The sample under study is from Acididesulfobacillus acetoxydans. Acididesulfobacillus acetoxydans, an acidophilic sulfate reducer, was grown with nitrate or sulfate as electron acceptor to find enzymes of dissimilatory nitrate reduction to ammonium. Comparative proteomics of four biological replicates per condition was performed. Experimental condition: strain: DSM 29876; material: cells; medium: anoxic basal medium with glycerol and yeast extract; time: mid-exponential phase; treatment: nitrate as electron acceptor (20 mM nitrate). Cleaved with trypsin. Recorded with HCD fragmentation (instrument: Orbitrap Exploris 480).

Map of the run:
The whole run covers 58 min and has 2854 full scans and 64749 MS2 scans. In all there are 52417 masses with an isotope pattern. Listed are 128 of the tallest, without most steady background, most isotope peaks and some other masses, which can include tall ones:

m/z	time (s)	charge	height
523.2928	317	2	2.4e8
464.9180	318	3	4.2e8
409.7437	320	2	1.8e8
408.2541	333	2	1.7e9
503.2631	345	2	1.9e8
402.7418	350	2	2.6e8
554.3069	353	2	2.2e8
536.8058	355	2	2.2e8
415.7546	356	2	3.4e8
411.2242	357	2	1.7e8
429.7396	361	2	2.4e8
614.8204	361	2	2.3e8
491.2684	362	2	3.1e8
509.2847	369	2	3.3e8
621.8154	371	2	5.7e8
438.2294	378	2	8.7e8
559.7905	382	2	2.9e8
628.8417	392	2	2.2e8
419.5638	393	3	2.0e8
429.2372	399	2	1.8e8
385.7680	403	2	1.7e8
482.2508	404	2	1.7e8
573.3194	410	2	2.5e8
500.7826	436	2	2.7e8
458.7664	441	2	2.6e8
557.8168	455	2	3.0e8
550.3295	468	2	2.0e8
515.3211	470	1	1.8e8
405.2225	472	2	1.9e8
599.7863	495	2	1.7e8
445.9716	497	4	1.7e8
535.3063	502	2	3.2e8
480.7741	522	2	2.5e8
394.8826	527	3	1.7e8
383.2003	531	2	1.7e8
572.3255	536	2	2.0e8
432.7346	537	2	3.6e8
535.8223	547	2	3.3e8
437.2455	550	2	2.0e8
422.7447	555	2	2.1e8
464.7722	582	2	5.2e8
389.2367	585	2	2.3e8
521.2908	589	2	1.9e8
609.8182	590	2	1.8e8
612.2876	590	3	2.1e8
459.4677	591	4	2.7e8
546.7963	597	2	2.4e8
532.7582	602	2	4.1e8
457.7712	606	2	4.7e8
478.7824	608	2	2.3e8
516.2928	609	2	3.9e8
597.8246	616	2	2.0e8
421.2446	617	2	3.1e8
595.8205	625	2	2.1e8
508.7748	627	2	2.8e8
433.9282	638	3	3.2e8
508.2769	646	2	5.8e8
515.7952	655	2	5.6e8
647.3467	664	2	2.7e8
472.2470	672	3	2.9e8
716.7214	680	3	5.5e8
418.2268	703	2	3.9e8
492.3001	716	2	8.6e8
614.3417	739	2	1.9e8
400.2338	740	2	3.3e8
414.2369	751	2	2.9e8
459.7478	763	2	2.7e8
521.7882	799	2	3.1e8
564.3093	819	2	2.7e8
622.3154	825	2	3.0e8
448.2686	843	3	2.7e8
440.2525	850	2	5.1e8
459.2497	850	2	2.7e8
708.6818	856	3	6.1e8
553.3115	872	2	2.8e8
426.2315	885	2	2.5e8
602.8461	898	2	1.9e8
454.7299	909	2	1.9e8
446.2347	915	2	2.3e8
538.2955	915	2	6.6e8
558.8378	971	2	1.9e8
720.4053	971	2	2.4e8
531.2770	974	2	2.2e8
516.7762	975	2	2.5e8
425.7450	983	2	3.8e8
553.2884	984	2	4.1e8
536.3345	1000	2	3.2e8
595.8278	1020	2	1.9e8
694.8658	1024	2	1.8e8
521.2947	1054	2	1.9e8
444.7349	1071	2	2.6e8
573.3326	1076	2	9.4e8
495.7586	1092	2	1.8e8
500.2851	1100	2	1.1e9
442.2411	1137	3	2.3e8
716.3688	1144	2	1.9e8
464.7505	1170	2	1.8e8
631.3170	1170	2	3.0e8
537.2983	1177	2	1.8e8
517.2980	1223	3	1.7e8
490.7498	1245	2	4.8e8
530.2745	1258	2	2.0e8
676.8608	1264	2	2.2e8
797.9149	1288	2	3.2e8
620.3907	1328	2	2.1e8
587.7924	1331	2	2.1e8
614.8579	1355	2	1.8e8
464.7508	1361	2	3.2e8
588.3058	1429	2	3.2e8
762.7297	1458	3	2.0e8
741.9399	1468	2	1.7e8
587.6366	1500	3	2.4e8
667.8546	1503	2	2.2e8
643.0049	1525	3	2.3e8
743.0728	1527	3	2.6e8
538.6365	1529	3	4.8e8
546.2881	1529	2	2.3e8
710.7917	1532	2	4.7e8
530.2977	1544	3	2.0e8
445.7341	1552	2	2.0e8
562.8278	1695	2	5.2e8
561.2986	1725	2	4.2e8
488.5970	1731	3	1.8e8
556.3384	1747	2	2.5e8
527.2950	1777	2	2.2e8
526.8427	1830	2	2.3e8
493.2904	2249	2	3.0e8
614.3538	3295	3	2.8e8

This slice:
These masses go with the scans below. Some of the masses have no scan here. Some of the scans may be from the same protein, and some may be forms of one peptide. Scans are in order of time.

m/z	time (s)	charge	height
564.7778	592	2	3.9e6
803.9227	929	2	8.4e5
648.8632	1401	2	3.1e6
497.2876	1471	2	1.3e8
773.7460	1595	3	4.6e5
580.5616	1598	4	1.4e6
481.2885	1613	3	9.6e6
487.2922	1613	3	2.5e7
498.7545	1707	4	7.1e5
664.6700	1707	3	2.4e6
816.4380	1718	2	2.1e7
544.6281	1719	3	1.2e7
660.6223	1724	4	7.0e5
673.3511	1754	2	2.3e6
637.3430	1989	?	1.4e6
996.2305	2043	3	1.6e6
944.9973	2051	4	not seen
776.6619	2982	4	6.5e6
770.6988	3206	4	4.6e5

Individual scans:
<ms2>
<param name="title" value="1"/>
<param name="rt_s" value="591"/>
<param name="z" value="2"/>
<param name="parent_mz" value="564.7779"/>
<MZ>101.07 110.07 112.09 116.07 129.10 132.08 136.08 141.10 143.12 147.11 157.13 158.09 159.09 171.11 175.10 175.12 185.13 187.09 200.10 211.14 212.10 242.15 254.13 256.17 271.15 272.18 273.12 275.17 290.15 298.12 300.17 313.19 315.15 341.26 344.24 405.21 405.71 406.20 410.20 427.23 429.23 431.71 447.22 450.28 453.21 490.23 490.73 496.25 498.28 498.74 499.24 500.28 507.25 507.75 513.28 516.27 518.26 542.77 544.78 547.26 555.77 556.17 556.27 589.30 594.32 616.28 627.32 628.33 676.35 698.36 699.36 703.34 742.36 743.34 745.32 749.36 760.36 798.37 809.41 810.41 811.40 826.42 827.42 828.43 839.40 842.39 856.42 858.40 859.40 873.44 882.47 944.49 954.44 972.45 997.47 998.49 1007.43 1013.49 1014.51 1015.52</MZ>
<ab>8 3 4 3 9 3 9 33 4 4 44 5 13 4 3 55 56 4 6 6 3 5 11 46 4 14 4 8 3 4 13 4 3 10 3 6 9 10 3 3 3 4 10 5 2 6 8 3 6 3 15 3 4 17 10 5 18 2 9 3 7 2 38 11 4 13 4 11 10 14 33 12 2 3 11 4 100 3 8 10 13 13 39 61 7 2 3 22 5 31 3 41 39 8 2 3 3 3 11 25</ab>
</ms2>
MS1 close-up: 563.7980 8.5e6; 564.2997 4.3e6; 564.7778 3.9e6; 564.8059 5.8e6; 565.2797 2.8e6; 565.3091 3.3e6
Fragment assignments: y(1) +R (175.12), y(2) +D (290.15), y(3) +Y (453.21), y(4) +Y (616.28), y(5) +E (745.32), y(6) +I (858.40), y(7) +R (1014.51), y(7)^2+ (507.75), b(2) +NR (271.15), b(4) +IE (513.28), b(5) +Y (676.35), b(6) +Y (839.40), b(7) +D (954.44), y(1)-NH3 (158.09), y(2)-NH3 (273.12), y(7)-NH3 (997.47), y(7)-H2O^2+ (498.74), y(7)-NH3^2+ (499.24), b(2)-NH3 (254.13), b(4)-NH3 (496.25), prec-H2O^2+ (555.77), prec-NH3^2+ (556.27), immonium R-NH3 (112.09), immonium Y (136.08)
Candidate: NRIEYYDR (99%)
Probably mixed in: IAAIGNAAGDGAK, charge 2, m/z 564.81; its peaks: y(1) (147.11), b(2) (185.13), b(3) (256.17), y(3) (275.17), y(5) (447.22), y(6) (518.26), y(7) (589.30), y(8) (703.34), y(9) (760.36), y(10) (873.44), y(11) (944.49), y(12) (1015.52)

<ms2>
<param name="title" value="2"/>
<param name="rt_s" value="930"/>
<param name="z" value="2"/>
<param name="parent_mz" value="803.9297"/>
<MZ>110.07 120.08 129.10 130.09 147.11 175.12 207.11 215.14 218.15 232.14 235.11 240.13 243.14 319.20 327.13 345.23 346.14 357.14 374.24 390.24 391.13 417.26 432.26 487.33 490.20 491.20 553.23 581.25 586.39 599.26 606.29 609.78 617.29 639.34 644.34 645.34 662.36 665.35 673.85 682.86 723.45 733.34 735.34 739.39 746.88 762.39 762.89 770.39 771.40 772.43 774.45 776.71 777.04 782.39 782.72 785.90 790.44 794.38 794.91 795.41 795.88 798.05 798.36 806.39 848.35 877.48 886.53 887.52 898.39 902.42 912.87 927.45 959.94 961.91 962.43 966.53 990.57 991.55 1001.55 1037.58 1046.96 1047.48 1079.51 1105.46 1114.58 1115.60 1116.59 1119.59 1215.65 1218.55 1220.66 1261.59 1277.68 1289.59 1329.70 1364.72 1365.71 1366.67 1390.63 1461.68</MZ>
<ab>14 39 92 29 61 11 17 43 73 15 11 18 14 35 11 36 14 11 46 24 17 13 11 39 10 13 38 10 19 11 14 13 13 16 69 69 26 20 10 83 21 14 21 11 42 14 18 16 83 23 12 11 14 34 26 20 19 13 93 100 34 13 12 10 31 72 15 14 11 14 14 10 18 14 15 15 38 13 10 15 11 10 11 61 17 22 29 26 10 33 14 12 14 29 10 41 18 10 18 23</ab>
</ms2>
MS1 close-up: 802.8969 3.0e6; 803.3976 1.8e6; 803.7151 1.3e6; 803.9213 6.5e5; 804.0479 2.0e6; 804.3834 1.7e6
Fragment assignments: y(1) +R (175.12), y(2) +G (232.14), y(3) +L (345.23), y(4) +S (432.26), y(6) +TE (662.36), y(7) +K (790.44), y(8) +S (877.48), y(9) +I (990.57), y(10) +E (1119.59), y(11) +T (1220.66), y(12) +G (1277.68), y(12)^2+ (639.34), y(13) +S (1364.72), y(13)^2+ (682.86), y(14)^2+ +I (739.39), b(2) +EI (243.14), b(6) (617.29), y(6)-H2O (644.34), y(7)-H2O (772.43), y(13)-H2O^2+ (673.85), b(6)-H2O (599.26), a(2) (215.14), prec-H2O^2+ (794.91), prec-NH3^2+ (795.41)
Candidate: EISGTEISKTESLGR (90%)
Probably mixed in: DREQGFDQEIATAK, charge 2, m/z 804.39; its peaks: y(1) (147.11), y(2) (218.15), y(3) (319.20), y(4) (390.24), b(7) (848.35), b(9) (1105.46), b(10) (1218.55), b(11) (1289.59), b(12) (1390.63)

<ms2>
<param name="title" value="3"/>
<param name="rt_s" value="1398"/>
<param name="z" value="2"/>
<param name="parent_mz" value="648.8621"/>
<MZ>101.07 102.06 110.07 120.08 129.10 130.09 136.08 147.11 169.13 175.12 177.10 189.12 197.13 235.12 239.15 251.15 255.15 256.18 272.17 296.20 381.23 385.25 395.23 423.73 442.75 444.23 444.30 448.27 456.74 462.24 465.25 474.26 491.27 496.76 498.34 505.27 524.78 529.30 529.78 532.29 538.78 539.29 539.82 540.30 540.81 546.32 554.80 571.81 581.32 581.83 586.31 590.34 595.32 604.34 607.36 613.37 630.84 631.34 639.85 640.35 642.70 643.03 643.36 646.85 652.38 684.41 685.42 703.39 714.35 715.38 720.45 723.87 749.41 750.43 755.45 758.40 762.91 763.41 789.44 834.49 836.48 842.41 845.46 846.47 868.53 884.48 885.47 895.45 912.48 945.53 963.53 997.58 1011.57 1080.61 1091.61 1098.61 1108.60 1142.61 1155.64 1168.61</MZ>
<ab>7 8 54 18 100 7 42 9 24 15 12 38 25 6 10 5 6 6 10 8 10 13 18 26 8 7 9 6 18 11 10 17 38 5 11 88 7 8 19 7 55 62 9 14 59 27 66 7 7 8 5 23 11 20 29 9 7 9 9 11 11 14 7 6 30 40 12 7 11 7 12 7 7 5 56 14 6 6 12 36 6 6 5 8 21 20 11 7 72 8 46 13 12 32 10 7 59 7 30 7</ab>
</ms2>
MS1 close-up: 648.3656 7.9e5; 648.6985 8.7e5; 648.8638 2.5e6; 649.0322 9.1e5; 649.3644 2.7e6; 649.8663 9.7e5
Fragment assignments: y(2) +VA (189.12), y(4) +PV (385.25), b(3) +KYR (448.27), b(6) +PFG (749.41), b(7) +Y (912.48), b(7)^2+ (456.74), b(8)^2+ +P (505.27), b(9) +V (1108.60), b(9)^2+ (554.80), b(10)^2+ +V (604.34), b(7)-NH3 (895.45), b(8)-NH3^2+ (496.76), a(7) (884.48), a(9) (1080.61), prec-H2O^2+ (639.85), prec-NH3^2+ (640.35), int(PVV) (296.20), immonium F (120.08), immonium Y (136.08)
Candidate: KYRPFGYPVVA (99%)

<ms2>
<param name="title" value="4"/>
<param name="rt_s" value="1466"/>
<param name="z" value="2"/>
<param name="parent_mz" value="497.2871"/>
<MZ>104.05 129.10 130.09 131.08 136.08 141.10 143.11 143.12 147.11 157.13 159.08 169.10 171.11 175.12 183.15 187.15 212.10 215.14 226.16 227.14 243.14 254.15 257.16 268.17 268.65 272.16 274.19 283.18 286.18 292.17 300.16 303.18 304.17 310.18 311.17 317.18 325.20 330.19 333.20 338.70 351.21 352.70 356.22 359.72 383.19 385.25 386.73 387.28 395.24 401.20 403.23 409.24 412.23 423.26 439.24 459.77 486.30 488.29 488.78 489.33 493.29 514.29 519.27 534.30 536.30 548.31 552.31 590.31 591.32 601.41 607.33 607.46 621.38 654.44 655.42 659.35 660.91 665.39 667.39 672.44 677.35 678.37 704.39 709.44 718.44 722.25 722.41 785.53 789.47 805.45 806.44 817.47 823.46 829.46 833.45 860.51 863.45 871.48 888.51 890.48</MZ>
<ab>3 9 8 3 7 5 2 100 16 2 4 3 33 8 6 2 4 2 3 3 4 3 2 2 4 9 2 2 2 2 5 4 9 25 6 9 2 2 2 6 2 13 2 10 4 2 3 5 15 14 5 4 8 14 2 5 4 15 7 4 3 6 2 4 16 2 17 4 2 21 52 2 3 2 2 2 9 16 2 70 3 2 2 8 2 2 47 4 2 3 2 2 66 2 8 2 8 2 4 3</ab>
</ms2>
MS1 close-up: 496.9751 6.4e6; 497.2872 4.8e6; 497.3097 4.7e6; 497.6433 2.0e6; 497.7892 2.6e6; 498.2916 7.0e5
Fragment assignments: y(1) +K (147.11), y(2) +Y (310.18), y(3) +I (423.26), y(4) +E (552.31), y(5) +L (665.39), y(5)^2+ (333.20), y(6) +G (722.41), y(7) +T (823.46), y(7)^2+ (412.23), b(2) +GL (171.11), b(3) +T (272.16), y(1)-H2O (129.10), y(1)-NH3 (130.09), y(2)-H2O (292.17), y(4)-H2O (534.30), y(7)-H2O (805.45), y(7)-NH3 (806.44), y(7)-H2O^2+ (403.23), y(8)-H2O^2+ (459.77), b(3)-H2O (254.15), b(4)-H2O (311.17), a(2) (143.12), int(TG-CO) (131.08), int(TG) (159.08), int(LT-CO) (187.15), int(LT) (215.14), int(LE) (243.14), int(GLE) (300.16), int(LEI) (356.22), int(LTGL) (385.25), int(TGLE) (401.20), immonium Y (136.08)
Candidate: GLTGLEIYK (99%)
Probably mixed in: APARPNPIALTLVR, charge 3, m/z 496.97; its peaks: b(2) (169.10), y(1) (175.12), y(2) (274.19), y(3) (387.28), b(5) (493.29), y(5) (601.41), b(6) (607.33), y(6) (672.44), b(7) (704.39), y(7) (785.53), b(8) (817.47), b(9) (888.51)

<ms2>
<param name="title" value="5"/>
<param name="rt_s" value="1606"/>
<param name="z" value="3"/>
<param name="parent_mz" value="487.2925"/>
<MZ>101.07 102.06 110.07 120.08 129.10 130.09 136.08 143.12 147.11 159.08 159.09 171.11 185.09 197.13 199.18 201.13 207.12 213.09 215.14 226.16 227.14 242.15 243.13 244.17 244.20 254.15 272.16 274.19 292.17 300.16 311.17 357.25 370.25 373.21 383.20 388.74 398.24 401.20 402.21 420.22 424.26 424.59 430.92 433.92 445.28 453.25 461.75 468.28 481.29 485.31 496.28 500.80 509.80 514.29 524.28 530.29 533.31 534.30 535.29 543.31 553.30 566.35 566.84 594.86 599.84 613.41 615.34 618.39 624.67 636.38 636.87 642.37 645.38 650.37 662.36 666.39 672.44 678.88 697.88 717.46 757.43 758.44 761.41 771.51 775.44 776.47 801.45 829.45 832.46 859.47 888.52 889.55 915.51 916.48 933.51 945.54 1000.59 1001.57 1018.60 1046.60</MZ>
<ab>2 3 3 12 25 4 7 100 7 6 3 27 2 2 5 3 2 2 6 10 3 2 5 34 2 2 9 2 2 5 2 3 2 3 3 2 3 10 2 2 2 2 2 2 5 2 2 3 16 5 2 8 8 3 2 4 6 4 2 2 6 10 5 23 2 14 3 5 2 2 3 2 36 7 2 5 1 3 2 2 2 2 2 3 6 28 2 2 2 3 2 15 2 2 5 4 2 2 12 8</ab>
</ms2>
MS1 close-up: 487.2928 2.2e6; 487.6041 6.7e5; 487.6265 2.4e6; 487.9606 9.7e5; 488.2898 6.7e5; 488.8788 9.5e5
Against scan 4, the neutral mass is about 466.30 Da heavier. Shared peaks include that scan's b(2), b(3) and y(1). Shifted by that mass, divided by the ion's charge: that scan's y(2) to 776.47 (y(6) here), y(3) to 889.55 (y(7) here), y(4) to 1018.60 (y(8) here), y(5)^2+ to 566.35 (y(9)^2+ here), y(7)^2+ to 645.38 (y(11)^2+ here).
Fragment assignments: y(1) +K (147.11), y(2) +P (244.17), y(3) +L (357.25), y(4) +Q (485.31), y(5) +K (613.41), y(6) +Y (776.47), y(6)^2+ (388.74), y(7) +I (889.55), y(7)^2+ (445.28), y(8) +E (1018.60), y(8)^2+ (509.80), y(9)^2+ +L (566.35), y(10)^2+ +G (594.86), y(11)^2+ +T (645.38), b(2) +GL (171.11), b(3) +T (272.16), y(1)-H2O (129.10), y(1)-NH3 (130.09), y(2)-H2O (226.16), y(2)-NH3 (227.14), y(4)-NH3 (468.28), y(8)-H2O (1000.59), y(8)-NH3 (1001.57), y(8)-H2O^2+ (500.80), y(11)-H2O^2+ (636.38), b(3)-H2O (254.15), b(4)-H2O (311.17), b(5)-H2O (424.26), b(6)-H2O (553.30), b(7)-H2O (666.39), b(8)-H2O (829.45), b(10)-H2O^2+ (543.31), b(11)-H2O^2+ (599.84), a(2) (143.12), prec-H2O^3+ (481.29), int(TG) (159.08), int(LT-H2O) (197.13), int(LT) (215.14), int(QL) (242.15), int(LE) (243.13), int(YK) (292.17), int(GLE) (300.16), int(KQL) (370.25), int(YKQ) (420.22), int(IYKQ) (533.31), immonium Q (101.07), immonium E (102.06), immonium Y (136.08), y(11)-H2O^2+ isotope (636.87)
Candidate: GLTGLEIYKQLPK (99%)

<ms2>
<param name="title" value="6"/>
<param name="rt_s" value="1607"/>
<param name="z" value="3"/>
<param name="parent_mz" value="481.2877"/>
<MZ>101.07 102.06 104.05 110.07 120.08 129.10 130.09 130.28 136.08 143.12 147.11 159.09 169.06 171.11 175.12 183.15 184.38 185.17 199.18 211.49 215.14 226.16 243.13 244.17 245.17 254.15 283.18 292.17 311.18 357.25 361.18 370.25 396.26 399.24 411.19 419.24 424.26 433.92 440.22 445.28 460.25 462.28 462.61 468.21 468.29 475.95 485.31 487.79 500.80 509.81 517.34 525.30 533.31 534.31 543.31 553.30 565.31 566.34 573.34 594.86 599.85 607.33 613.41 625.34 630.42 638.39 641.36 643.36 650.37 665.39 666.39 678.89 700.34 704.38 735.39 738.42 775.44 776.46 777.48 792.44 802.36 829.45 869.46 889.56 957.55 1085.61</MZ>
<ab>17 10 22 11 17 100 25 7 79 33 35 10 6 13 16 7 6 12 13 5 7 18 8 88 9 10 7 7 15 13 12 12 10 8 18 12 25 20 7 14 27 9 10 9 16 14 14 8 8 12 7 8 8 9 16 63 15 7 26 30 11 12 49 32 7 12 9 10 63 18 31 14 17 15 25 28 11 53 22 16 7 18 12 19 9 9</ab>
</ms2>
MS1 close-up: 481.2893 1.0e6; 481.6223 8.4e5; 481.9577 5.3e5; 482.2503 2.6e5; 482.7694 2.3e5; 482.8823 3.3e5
Relative to scan 5, this peptide measures about 18.01 Da lighter. The peaks in common include scan 5's y(4), y(5), y(6), y(7), y(7)^2+, y(8)^2+, y(9)^2+ and y(10)^2+. Moved by the same mass: that scan's b(3) to 254.15.
Fragment assignments: y(1) +K (147.11), y(2) +P (244.17), y(3) +L (357.25), y(4) +Q (485.31), y(5) +K (613.41), y(6) +Y (776.46), y(7) +I (889.56), y(7)^2+ (445.28), y(8)^2+ +E (509.81), y(9)^2+ +L (566.34), y(10)^2+ +G (594.86), y(12)^3+ +LT(-h2o) (462.28), b(2) +GL (171.11), b(3) +T(-h2o) (254.15), b(4) +G (311.18), b(5) +L (424.26), b(6) +E (553.30), b(7) +I (666.39), b(8) +Y (829.45), b(9) +K (957.55), b(10) +Q (1085.61), b(10)^2+ (543.31), b(11)^2+ +L (599.85), y(1)-H2O (129.10), y(1)-NH3 (130.09), y(4)-NH3 (468.29), y(8)-H2O^2+ (500.80), b(10)-H2O^2+ (534.31), a(2) (143.12), a(3) (226.16), a(4) (283.18), a(5) (396.26), a(6) (525.30), a(7) (638.39), int(LE-CO) (215.14), int(LE) (243.13), int(YK) (292.17), int(KQL) (370.25), int(IYKQ) (533.31), immonium Q (101.07), immonium E (102.06), immonium Y (136.08), y(12)^3+ isotope (462.61)
Candidate: GLT(-h2o)GLEIYKQLPK (85%)

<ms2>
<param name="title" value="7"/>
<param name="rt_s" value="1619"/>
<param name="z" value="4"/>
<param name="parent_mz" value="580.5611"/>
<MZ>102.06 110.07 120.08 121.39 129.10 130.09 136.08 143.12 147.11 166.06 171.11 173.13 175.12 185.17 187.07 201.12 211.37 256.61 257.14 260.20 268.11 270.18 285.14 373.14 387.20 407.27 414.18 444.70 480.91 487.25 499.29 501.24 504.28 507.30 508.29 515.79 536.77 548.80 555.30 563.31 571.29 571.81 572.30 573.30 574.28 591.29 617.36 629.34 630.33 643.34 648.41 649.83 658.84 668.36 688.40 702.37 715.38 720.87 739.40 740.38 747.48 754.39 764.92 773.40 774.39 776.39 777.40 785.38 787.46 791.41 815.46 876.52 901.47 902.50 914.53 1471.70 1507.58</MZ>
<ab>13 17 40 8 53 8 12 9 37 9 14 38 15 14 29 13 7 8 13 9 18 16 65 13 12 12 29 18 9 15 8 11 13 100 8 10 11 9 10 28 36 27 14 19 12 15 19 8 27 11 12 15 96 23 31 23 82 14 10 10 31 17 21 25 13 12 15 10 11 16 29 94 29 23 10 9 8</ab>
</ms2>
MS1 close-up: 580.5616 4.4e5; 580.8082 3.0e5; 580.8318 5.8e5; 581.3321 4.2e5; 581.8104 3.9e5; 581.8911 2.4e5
Fragment assignments: y(1) +K (147.11), y(4) +RHD (555.30), y(5) +F (702.37), y(6) +L (815.46), y(7) +V (914.53), y(8)^2+ +T (508.29), y(10)^2+ +DE (630.33), y(11)^2+ +G (658.84), y(12)^2+ +L (715.38), y(13)^2+ +V (764.92), b(2) +SI (201.12), b(8) (791.41), y(1)-H2O (129.10), y(1)-NH3 (130.09), y(11)-H2O^2+ (649.83), b(6)-H2O (629.34), b(8)-H2O (773.40), b(8)-H2O^2+ (387.20), a(2) (173.13), int(VLG) (270.18), immonium E (102.06), immonium H (110.07), immonium F (120.08)
Candidate: SIKFGNGSVLGDETVLFRHDK (99%)
Probably mixed in: FHEVLQFLK, charge 2, m/z 580.83; its peaks: y(2) (260.20), b(2) (285.14), y(3) (407.27), b(3) (414.18), y(5) (648.41), y(6) (747.48), y(7) (876.52), b(7) (901.47)

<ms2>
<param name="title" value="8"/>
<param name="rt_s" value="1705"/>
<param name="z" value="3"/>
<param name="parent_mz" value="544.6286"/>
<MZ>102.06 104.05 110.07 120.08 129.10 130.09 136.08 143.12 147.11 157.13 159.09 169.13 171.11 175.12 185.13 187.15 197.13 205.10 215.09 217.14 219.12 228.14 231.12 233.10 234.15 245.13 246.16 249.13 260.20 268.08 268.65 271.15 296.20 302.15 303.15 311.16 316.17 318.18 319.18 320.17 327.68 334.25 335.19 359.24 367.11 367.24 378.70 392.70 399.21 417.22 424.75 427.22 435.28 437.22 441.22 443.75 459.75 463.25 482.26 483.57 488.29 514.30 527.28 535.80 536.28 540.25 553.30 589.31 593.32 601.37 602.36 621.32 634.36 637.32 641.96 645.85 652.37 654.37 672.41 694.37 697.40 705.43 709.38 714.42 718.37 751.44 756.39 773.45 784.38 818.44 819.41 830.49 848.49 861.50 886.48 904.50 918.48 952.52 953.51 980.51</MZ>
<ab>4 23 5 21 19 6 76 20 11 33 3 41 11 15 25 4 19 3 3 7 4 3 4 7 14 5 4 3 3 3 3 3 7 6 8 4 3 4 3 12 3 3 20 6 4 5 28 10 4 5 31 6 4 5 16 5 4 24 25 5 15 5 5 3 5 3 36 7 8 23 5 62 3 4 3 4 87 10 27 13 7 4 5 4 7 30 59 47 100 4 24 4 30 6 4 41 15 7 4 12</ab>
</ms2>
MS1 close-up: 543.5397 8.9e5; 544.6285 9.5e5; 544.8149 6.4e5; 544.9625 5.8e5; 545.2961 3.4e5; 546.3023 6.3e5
Fragment assignments: y(1) +K (147.11), y(2) +S (234.15), y(3) +T (335.19), y(4) +F (482.26), y(5) +A (553.30), y(6) +V (652.37), y(7) +V (751.44), y(8) +P (848.49), y(8)^2+ (424.75), b(2) +YR (320.17), b(3) +P (417.22), b(5) +FG (621.32), b(5)^2+ (311.16), b(6) +Y (784.38), b(6)^2+ (392.70), b(7)^2+ +P (441.22), b(8) +V (980.51), y(1)-H2O (129.10), y(1)-NH3 (130.09), y(3)-H2O^2+ (159.09), y(6)-H2O (634.36), y(8)-H2O (830.49), b(2)-NH3 (303.15), b(3)-H2O (399.21), b(5)-H2O^2+ (302.15), a(5) (593.32), a(6) (756.39), int(VA-CO) (143.12), int(PV-CO) (169.13), int(VA) (171.11), int(PV) (197.13), int(AF) (219.12), int(PF) (245.13), int(PVV) (296.20), int(VAF) (318.18), immonium F (120.08), immonium Y (136.08)
Candidate: YRPFGYPVVAFTSK (99%)
Probably mixed in: ALMTALEIAR, charge 2, m/z 544.81; its peaks: y(1) (175.12), b(2) (185.13), y(2) (246.16), b(3) (316.17), y(3) (359.24), y(4) (488.29), y(5) (601.37), y(6) (672.41), y(7) (773.45), y(8) (904.50)

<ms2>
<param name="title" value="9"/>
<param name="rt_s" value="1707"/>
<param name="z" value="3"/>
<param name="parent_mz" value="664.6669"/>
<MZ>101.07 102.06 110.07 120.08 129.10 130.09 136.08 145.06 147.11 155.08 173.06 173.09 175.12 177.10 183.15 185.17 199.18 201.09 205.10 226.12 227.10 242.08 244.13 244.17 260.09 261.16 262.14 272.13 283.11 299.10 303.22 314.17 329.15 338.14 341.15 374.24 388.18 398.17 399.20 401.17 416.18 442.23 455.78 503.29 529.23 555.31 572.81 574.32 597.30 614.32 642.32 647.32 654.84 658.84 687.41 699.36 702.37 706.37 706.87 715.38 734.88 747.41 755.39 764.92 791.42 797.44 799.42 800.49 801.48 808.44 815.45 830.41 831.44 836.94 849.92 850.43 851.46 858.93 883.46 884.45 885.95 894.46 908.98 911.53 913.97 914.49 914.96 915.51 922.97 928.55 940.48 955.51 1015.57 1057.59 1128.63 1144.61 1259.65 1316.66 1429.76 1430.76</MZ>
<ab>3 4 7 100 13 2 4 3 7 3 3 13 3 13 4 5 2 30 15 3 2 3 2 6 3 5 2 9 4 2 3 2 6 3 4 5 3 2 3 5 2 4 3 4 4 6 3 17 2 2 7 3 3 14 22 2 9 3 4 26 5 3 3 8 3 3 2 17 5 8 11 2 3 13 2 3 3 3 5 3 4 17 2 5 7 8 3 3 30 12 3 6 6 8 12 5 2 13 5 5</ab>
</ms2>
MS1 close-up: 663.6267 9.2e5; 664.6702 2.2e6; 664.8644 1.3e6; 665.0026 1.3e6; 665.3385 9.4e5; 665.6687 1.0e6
Relative to scan 7, this peptide measures about 327.24 Da lighter. Shared peaks include scan 7's y(1), y(4), y(5), y(6), y(11)^2+, y(12)^2+ and y(13)^2+.
Fragment assignments: y(1) +K (147.11), y(2) +D (262.14), y(3) +H (399.20), y(4) +R (555.31), y(5) +F (702.37), y(6) +L (815.45), y(8) +TV (1015.57), y(9) +E (1144.61), y(9)^2+ (572.81), y(10) +D (1259.65), y(11) +G (1316.66), y(11)^2+ (658.84), y(12) +L (1429.76), y(12)^2+ (715.38), y(13)^2+ +V (764.92), y(14)^2+ +S (808.44), y(15)^2+ +G (836.94), y(16)^2+ +N(deam) (894.46), y(17)^2+ +G (922.97), b(2) +FG (205.10), y(1)-H2O (129.10), y(1)-NH3 (130.09), y(2)-H2O (244.13), y(6)-H2O (797.44), y(12)-H2O^2+ (706.37), y(12)-NH3^2+ (706.87), y(14)-H2O^2+ (799.42), y(16)-NH3^2+ (885.95), y(17)-H2O^2+ (913.97), a(2) (177.10), int(GS) (145.06), int(GN(deam)) (173.06), int(N(deam)GS-H2O) (242.08), int(N(deam)GS) (260.09), immonium E (102.06), immonium H (110.07), immonium F (120.08), y(12) isotope (1430.76)
Candidate: FGN(deam)GSVLGDETVLFRHDK (99%)

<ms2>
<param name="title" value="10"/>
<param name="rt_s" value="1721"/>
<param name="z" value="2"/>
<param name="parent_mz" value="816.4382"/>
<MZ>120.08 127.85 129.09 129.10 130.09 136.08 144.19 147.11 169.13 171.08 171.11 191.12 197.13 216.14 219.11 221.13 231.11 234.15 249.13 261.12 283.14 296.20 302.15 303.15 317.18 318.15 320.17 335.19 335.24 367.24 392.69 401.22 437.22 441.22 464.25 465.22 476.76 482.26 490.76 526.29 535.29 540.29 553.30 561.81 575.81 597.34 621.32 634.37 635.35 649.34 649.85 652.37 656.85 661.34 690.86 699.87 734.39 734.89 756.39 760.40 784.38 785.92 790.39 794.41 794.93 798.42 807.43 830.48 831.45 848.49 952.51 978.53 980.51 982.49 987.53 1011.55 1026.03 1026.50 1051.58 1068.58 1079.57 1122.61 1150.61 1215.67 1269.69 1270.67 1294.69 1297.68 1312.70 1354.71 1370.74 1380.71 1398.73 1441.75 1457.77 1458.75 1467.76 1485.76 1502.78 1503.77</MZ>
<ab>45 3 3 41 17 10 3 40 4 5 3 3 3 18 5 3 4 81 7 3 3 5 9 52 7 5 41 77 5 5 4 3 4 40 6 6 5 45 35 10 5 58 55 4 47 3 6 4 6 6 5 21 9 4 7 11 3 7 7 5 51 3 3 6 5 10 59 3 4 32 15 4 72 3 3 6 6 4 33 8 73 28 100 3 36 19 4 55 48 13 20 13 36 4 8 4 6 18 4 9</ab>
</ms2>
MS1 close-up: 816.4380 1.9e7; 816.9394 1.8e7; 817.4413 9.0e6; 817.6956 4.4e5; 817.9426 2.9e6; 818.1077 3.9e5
The same neutral mass as scan 8, at another charge and at about the same time. The peaks in common include that scan's b(8), y(1), y(2), y(3), y(4), y(5), y(6) and y(8).
Fragment assignments: y(1) +K (147.11), y(2) +S (234.15), y(3) +T (335.19), y(4) +F (482.26), y(5) +A (553.30), y(6) +V (652.37), y(8) +PV (848.49), y(9) +Y (1011.55), y(10) +G (1068.58), y(12) +PF (1312.70), y(12)^2+ (656.85), b(2) +YR (320.17), b(5) +PFG (621.32), b(6) +Y (784.38), b(7)^2+ +P (441.22), b(8) +V (980.51), b(8)^2+ (490.76), b(9) +V (1079.57), b(9)^2+ (540.29), b(10) +A (1150.61), b(10)^2+ (575.81), b(11) +F (1297.68), b(11)^2+ (649.34), b(12) +T (1398.73), b(12)^2+ (699.87), b(13) +S (1485.76), y(1)-H2O (129.10), y(1)-NH3 (130.09), y(2)-H2O (216.14), y(3)-H2O (317.18), y(4)-H2O (464.25), y(5)-H2O (535.29), y(6)-NH3 (635.35), y(8)-H2O (830.48), y(12)-H2O (1294.69), b(2)-NH3 (303.15), b(12)-H2O (1380.71), b(12)-H2O^2+ (690.86), b(13)-H2O (1467.76), a(6) (756.39), a(8) (952.51), a(9) (1051.58), a(10) (1122.61), a(11) (1269.69), a(12) (1370.74), a(13) (1457.77), prec-H2O^2+ (807.43), int(PV-CO) (169.13), int(VA) (171.11), int(AF-CO) (191.12), int(PV) (197.13), int(AF) (219.11), int(FT-CO) (221.13), int(FT-H2O) (231.11), int(FT) (249.13), int(YP) (261.12), int(PVV) (296.20), int(PFG) (302.15), int(GYP) (318.15), int(PVVA) (367.24), int(PFGY) (465.22), int(PFGYPV) (661.34), immonium F (120.08), immonium Y (136.08)
Candidate: YRPFGYPVVAFTSK (99%)

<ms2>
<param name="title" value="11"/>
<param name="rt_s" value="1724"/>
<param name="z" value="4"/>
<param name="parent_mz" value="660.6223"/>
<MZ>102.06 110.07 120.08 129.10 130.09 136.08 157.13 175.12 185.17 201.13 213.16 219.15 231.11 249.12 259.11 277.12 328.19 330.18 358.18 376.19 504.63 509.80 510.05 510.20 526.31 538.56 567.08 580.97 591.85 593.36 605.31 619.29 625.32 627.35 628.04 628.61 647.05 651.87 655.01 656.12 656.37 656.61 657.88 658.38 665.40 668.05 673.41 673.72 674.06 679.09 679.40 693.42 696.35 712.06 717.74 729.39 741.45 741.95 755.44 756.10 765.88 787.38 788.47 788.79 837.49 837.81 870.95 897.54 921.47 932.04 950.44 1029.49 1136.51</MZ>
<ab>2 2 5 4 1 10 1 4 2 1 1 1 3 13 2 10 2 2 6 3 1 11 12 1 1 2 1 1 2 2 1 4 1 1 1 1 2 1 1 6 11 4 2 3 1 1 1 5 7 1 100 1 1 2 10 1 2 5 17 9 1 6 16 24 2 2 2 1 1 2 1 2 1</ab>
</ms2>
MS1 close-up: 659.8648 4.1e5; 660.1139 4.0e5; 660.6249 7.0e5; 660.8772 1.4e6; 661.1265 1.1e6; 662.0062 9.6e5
Fragment assignments: y(1) +R (175.12), y(10)^2+ (593.36), y(11)^2+ +E (657.88), y(16)^3+ (628.04), y(17)^3+ +G (647.05), y(18)^3+ +P (679.40), y(19)^3+ +D (717.74), y(20)^3+ +L (755.44), y(22)^3+ +FV (837.49), b(2) +EF (277.12), b(3) +V (376.19), b(2)-H2O (259.11), b(3)-H2O (358.18), a(1) (102.06), a(2) (249.12), prec-H2O^4+ (656.12), prec-NH3^4+ (656.37), int(VL-CO) (185.17), int(VL) (213.16), int(VLD) (328.19), int(PGSRK) (526.31), immonium F (120.08), y(11)^2+ isotope (658.38)
Candidate: EFVLDPGSRKPVETLANLTQLRR (99%)
Probably mixed in: RFEADPAYADFATM(ox)MVK, charge 3, m/z 660.31; its peaks: b(5) (619.29), y(6) (696.35), b(7) (787.38), b(8) (950.44), b(10) (1136.51)

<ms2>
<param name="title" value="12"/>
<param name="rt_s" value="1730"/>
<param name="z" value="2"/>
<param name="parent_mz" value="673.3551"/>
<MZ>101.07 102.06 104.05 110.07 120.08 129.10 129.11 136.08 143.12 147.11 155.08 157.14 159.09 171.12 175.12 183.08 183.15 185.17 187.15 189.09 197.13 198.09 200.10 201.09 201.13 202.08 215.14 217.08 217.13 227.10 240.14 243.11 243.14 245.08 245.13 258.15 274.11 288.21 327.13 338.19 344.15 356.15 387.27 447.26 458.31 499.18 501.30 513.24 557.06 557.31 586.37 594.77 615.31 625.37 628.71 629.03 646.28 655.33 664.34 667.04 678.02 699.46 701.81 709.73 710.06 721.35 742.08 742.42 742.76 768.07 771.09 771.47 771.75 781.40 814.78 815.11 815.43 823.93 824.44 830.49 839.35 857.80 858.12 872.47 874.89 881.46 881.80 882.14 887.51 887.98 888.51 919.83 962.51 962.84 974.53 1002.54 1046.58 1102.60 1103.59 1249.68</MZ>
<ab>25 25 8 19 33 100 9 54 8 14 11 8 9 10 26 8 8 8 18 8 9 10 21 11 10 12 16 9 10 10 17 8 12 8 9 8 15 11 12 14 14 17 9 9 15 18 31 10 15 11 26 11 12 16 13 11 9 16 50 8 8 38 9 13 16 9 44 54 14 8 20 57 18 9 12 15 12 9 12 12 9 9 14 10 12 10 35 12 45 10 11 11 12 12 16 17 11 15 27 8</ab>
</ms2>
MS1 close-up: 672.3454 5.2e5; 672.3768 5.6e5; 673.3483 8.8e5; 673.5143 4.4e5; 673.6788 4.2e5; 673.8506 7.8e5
Fragment assignments: y(1) +R (175.12), y(2) +L (288.21), y(3) +V (387.27), y(4) +A (458.31), y(5) +Q (586.37), y(6) +L (699.46), y(7) +M (830.49), y(8) +G (887.51), y(9) +D (1002.54), y(10) +T (1103.59), b(2) +QN (243.11), b(3) +T (344.15), b(3)-NH3 (327.13), b(5)-NH3 (499.18), a(1) (101.07), prec-H2O^2+ (664.34), int(TDG) (274.11), immonium M (104.05), immonium R (129.11)
Candidate: QNTDGMLQAVLR (99%)

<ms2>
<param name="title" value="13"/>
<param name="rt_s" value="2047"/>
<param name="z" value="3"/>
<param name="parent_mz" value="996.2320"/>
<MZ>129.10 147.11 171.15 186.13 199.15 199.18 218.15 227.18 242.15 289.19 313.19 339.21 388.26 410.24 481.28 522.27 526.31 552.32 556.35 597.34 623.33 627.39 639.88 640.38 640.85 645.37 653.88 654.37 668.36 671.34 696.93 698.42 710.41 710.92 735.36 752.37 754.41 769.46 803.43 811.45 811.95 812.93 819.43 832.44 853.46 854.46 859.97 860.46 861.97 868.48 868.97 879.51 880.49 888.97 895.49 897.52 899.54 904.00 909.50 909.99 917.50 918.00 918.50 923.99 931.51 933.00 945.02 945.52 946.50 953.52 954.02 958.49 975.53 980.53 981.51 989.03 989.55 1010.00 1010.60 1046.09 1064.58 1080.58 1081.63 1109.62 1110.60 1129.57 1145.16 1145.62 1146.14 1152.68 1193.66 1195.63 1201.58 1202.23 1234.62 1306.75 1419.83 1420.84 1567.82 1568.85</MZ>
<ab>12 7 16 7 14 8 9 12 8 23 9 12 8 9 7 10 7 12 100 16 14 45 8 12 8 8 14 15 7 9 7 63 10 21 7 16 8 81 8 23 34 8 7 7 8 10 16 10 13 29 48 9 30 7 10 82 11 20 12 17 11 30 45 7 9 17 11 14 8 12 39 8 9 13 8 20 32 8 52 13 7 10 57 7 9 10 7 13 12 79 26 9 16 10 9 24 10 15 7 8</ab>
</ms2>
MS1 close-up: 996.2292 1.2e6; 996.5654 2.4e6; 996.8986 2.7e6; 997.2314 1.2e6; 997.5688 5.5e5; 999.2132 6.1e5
Fragment assignments: y(1) +K (147.11), y(2) +A (218.15), y(3) +A (289.19), y(4) +V (388.26), y(6) +PA (556.35), y(7) +A (627.39), y(8) +A (698.42), y(9) +A (769.46), y(10) +Q (897.52), y(11) +L (1010.60), y(12) +A (1081.63), y(13) +A (1152.68), b(2) +VV (199.15), b(5) +ADH (522.27), b(6) +T (623.33), b(7) +E (752.37), b(10) +KSL (1080.58), b(11) +L (1193.66), b(11)^2+ (597.34), b(12) +L (1306.75), b(12)^2+ (653.88), b(13) +L (1419.83), b(13)^2+ (710.41), b(15)^2+ +SD (811.45), b(16)^2+ +N (868.48), b(17)^2+ +V (918.00), b(18)^2+ +A (953.52), b(19)^2+ +A (989.03), b(21)^2+ +LQ (1109.62), y(1)-H2O (129.10), y(10)-NH3 (880.49), b(12)-NH3^2+ (645.37), b(16)-NH3^2+ (859.97), b(17)-NH3^2+ (909.50), b(18)-NH3^2+ (945.02), b(19)-NH3^2+ (980.53), a(2) (171.15), int(LL-CO) (199.18), int(LL) (227.18), int(LQ) (242.15), int(ALQ) (313.19), int(PAVAA) (410.24), b(12)^2+ isotope (654.37), b(15)^2+ isotope (811.95), b(17)^2+ isotope (918.50), b(18)-NH3^2+ isotope (945.52), b(13) isotope (1420.84)
Candidate: VVADHTEKSLLLLSDNVAALQAAAPAVAAK (99%)

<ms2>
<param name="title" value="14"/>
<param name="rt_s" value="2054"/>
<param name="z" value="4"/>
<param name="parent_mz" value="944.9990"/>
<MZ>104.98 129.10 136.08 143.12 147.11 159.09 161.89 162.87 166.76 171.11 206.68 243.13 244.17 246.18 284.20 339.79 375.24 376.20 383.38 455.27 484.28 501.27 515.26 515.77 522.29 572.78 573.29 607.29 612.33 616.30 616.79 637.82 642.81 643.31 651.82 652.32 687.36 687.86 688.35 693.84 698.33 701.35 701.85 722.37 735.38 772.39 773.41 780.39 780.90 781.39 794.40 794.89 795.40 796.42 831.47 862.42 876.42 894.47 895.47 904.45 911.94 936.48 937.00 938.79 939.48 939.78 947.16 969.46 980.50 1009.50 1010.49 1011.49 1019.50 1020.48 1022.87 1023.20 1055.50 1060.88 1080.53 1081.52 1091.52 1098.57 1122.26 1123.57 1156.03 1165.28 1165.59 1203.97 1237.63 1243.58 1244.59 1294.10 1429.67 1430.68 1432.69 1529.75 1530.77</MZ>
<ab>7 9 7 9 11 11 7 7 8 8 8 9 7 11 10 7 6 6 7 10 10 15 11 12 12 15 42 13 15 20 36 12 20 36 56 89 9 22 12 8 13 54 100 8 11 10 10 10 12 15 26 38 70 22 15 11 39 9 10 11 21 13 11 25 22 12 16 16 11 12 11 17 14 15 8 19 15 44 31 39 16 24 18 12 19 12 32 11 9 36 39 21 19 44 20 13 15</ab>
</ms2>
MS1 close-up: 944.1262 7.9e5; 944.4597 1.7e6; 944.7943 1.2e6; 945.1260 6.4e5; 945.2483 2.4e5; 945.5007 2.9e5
Fragment assignments: y(1) +K (147.11), y(10)^2+ (612.33), y(12)^2+ +GD (698.33), y(22)^2+ (1237.63), y(29)^3+ (1060.88), y(30)^3+ +I (1098.57), y(31)^3+ +A (1122.26), b(2) +GL (171.11), b(3) +L (284.20), b(5) +EA (484.28), b(15) (1530.77), y(1)-H2O (129.10), y(18)-NH3^2+ (1010.49), b(12)-NH3 (1123.57), a(2) (143.12), immonium Y (136.08)
Candidate: GLLEAINEVGGSYARPLYGPARPGDIRDSYLSNQK (90%)
Probably mixed in: AGGRIPENPHDSAVWYADTAAEFEVK, charge 3, m/z 944.12; its peaks: y(2) (246.18), b(5) (455.27), y(4) (522.29), y(6) (722.37), y(10) (1080.53), y(11) (1243.58), y(12) (1429.67)

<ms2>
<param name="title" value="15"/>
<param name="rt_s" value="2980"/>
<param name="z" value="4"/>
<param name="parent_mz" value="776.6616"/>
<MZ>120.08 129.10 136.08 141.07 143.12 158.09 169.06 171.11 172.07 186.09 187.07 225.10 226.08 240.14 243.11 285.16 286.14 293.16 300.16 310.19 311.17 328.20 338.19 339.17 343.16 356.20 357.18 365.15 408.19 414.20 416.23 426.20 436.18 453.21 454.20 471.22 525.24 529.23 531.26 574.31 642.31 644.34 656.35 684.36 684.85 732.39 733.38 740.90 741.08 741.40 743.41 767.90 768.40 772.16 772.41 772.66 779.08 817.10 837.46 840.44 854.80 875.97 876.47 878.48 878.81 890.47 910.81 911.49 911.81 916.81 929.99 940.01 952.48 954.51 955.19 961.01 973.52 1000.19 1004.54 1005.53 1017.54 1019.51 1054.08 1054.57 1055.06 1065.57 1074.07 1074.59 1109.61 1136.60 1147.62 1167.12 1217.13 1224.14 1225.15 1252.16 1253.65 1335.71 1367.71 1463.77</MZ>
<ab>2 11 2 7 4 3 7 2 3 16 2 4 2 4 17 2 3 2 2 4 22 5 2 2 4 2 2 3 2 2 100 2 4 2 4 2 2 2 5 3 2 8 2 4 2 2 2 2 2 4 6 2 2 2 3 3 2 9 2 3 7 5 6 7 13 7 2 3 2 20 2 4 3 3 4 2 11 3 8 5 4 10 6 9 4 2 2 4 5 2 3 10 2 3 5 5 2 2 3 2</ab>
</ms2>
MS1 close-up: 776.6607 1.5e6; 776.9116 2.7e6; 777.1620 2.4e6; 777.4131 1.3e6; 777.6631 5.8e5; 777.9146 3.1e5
Fragment assignments: y(4) (416.23), y(5) +D (531.26), y(6) +L (644.34), y(7) +V (743.41), y(8) +F (890.47), y(9) +E (1019.51), y(10) +K (1147.62), y(10)^2+ (574.31), y(12) +GY (1367.71), y(12)^2+ (684.36), y(13)^2+ +L (740.90), y(15)^2+ +QA (840.44), y(16)^2+ +A (875.97), y(17)^2+ +K (940.01), y(18)^2+ +E (1004.54), y(19)^2+ +V (1054.08), y(21)^3+ +DL (779.08), y(22)^2+ +N (1225.15), y(22)^3+ (817.10), y(23)^3+ +L (854.80), y(24)^3+ +A (878.48), y(25)^3+ +D (916.81), y(26)^3+ +L (954.51), y(27)^3+ +G (973.52), b(2) +AN (186.09), b(3) +G (243.11), b(4) +L (356.20), b(5) +D (471.22), y(13)-NH3 (1463.77), y(13)-NH3^2+ (732.39), b(2)-NH3 (169.06), b(3)-H2O (225.10), b(3)-NH3 (226.08), b(4)-H2O (338.19), b(4)-NH3 (339.17), b(5)-H2O (453.21), b(5)-NH3 (454.20), b(6)-NH3 (525.24), b(13)-H2O (1335.71), b(15)-H2O^2+ (767.90), b(15)-NH3^2+ (768.40), a(2) (158.09), a(4) (328.20), prec-H2O^4+ (772.16), prec-NH3^4+ (772.41), int(GL-CO) (143.12), int(GL) (171.11), int(NG) (172.07), int(DA) (187.07), int(NGL) (285.16), int(GLD) (286.14), int(LDA) (300.16), int(LND) (343.16), int(GLDA) (357.18), int(DALN) (414.20), immonium F (120.08), immonium Y (136.08), prec-NH3^4+ isotope (772.66), y(16)^2+ isotope (876.47), y(24)^3+ isotope (878.81), y(19)^2+ isotope (1054.57)
Candidate: ANGLDALNDLVEKAQALGYKEFVLDPGSR (99%)

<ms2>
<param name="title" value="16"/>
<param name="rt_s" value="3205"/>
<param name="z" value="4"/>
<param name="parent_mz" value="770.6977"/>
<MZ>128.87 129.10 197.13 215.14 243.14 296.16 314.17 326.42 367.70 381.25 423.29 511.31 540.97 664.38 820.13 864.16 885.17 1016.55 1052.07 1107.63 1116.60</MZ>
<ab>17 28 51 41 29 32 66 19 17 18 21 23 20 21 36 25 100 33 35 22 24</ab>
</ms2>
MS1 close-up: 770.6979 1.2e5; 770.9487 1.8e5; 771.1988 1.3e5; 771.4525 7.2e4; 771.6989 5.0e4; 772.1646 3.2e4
Fragment assignments: y(19)^2+ (1016.55), y(20)^2+ +A (1052.07), y(25)^3+ (885.17), b(2) +EL (243.14), b(3) +A (314.17), y(1)-H2O (129.10), b(3)-H2O (296.16), a(2) (215.14), int(PV) (197.13)
Candidate: ELALPVILKANGLDALNDLVEKAQALGYK (60%)

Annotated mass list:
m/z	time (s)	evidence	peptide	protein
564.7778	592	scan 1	NRIEYYDR	Fic/DOC family (A0A8S0WVB5)
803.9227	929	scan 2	EISGTEISKTESLGR	Polysaccharide biosynthesis C-terminal domain protein (A0A8S0W694)
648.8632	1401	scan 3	KYRPFGYPVVA	CO dehydrogenase/acetyl-CoA synthase delta subunit, TIM barrel (A0A8S0VXF1)
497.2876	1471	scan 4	GLTGLEIYK	CO dehydrogenase/acetyl-CoA synthase delta subunit, TIM barrel (A0A8S0VXF1)
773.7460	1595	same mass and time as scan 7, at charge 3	SIKFGNGSVLGDETVLFRHDK	CO dehydrogenase/acetyl-CoA synthase delta subunit, TIM barrel (A0A8S0VXF1)
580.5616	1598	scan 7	SIKFGNGSVLGDETVLFRHDK	CO dehydrogenase/acetyl-CoA synthase delta subunit, TIM barrel (A0A8S0VXF1)
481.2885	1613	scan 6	GLT(-h2o)GLEIYKQLPK	CO dehydrogenase/acetyl-CoA synthase delta subunit, TIM barrel (A0A8S0VXF1)
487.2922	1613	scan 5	GLTGLEIYKQLPK	CO dehydrogenase/acetyl-CoA synthase delta subunit, TIM barrel (A0A8S0VXF1)
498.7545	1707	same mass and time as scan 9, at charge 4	FGN(deam)GSVLGDETVLFRHDK	CO dehydrogenase/acetyl-CoA synthase delta subunit, TIM barrel (A0A8S0VXF1)
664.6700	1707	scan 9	FGN(deam)GSVLGDETVLFRHDK	CO dehydrogenase/acetyl-CoA synthase delta subunit, TIM barrel (A0A8S0VXF1)
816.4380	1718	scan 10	YRPFGYPVVAFTSK	CO dehydrogenase/acetyl-CoA synthase delta subunit, TIM barrel (A0A8S0VXF1)
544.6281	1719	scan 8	YRPFGYPVVAFTSK	CO dehydrogenase/acetyl-CoA synthase delta subunit, TIM barrel (A0A8S0VXF1)
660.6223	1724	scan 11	EFVLDPGSRKPVETLANLTQLRR	CO dehydrogenase/acetyl-CoA synthase delta subunit, TIM barrel (A0A8S0VXF1)
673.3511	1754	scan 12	QNTDGMLQAVLR	ABC-1 domain protein (A0A8S0VVX7)
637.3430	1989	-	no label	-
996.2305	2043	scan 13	VVADHTEKSLLLLSDNVAALQAAAPAVAAK	CO dehydrogenase/acetyl-CoA synthase delta subunit, TIM barrel (A0A8S0VXF1)
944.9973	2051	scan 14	GLLEAINEVGGSYARPLYGPARPGDIRDSYLSNQK	NAD dependent epimerase/dehydratase family (A0A8S0X7A8)
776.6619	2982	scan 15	ANGLDALNDLVEKAQALGYKEFVLDPGSR	CO dehydrogenase/acetyl-CoA synthase delta subunit, TIM barrel (A0A8S0VXF1)
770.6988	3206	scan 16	ELALPVILKANGLDALNDLVEKAQALGYK (uncertain)	CO dehydrogenase/acetyl-CoA synthase delta subunit, TIM barrel (A0A8S0VXF1), if the peptide is right

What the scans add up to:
- Scans 3, 4, 5, 6, 7, 8, 9, 10, 11, 13 and 15: 9 peptides of CO dehydrogenase/acetyl-CoA synthase delta subunit, TIM barrel (DEACI_1303, A0A8S0VXF1). These scans cover residues 2-14, 63-83, 146-175, 205-247 and 253-267 of its 443 residues. Scan 16 may belong here too.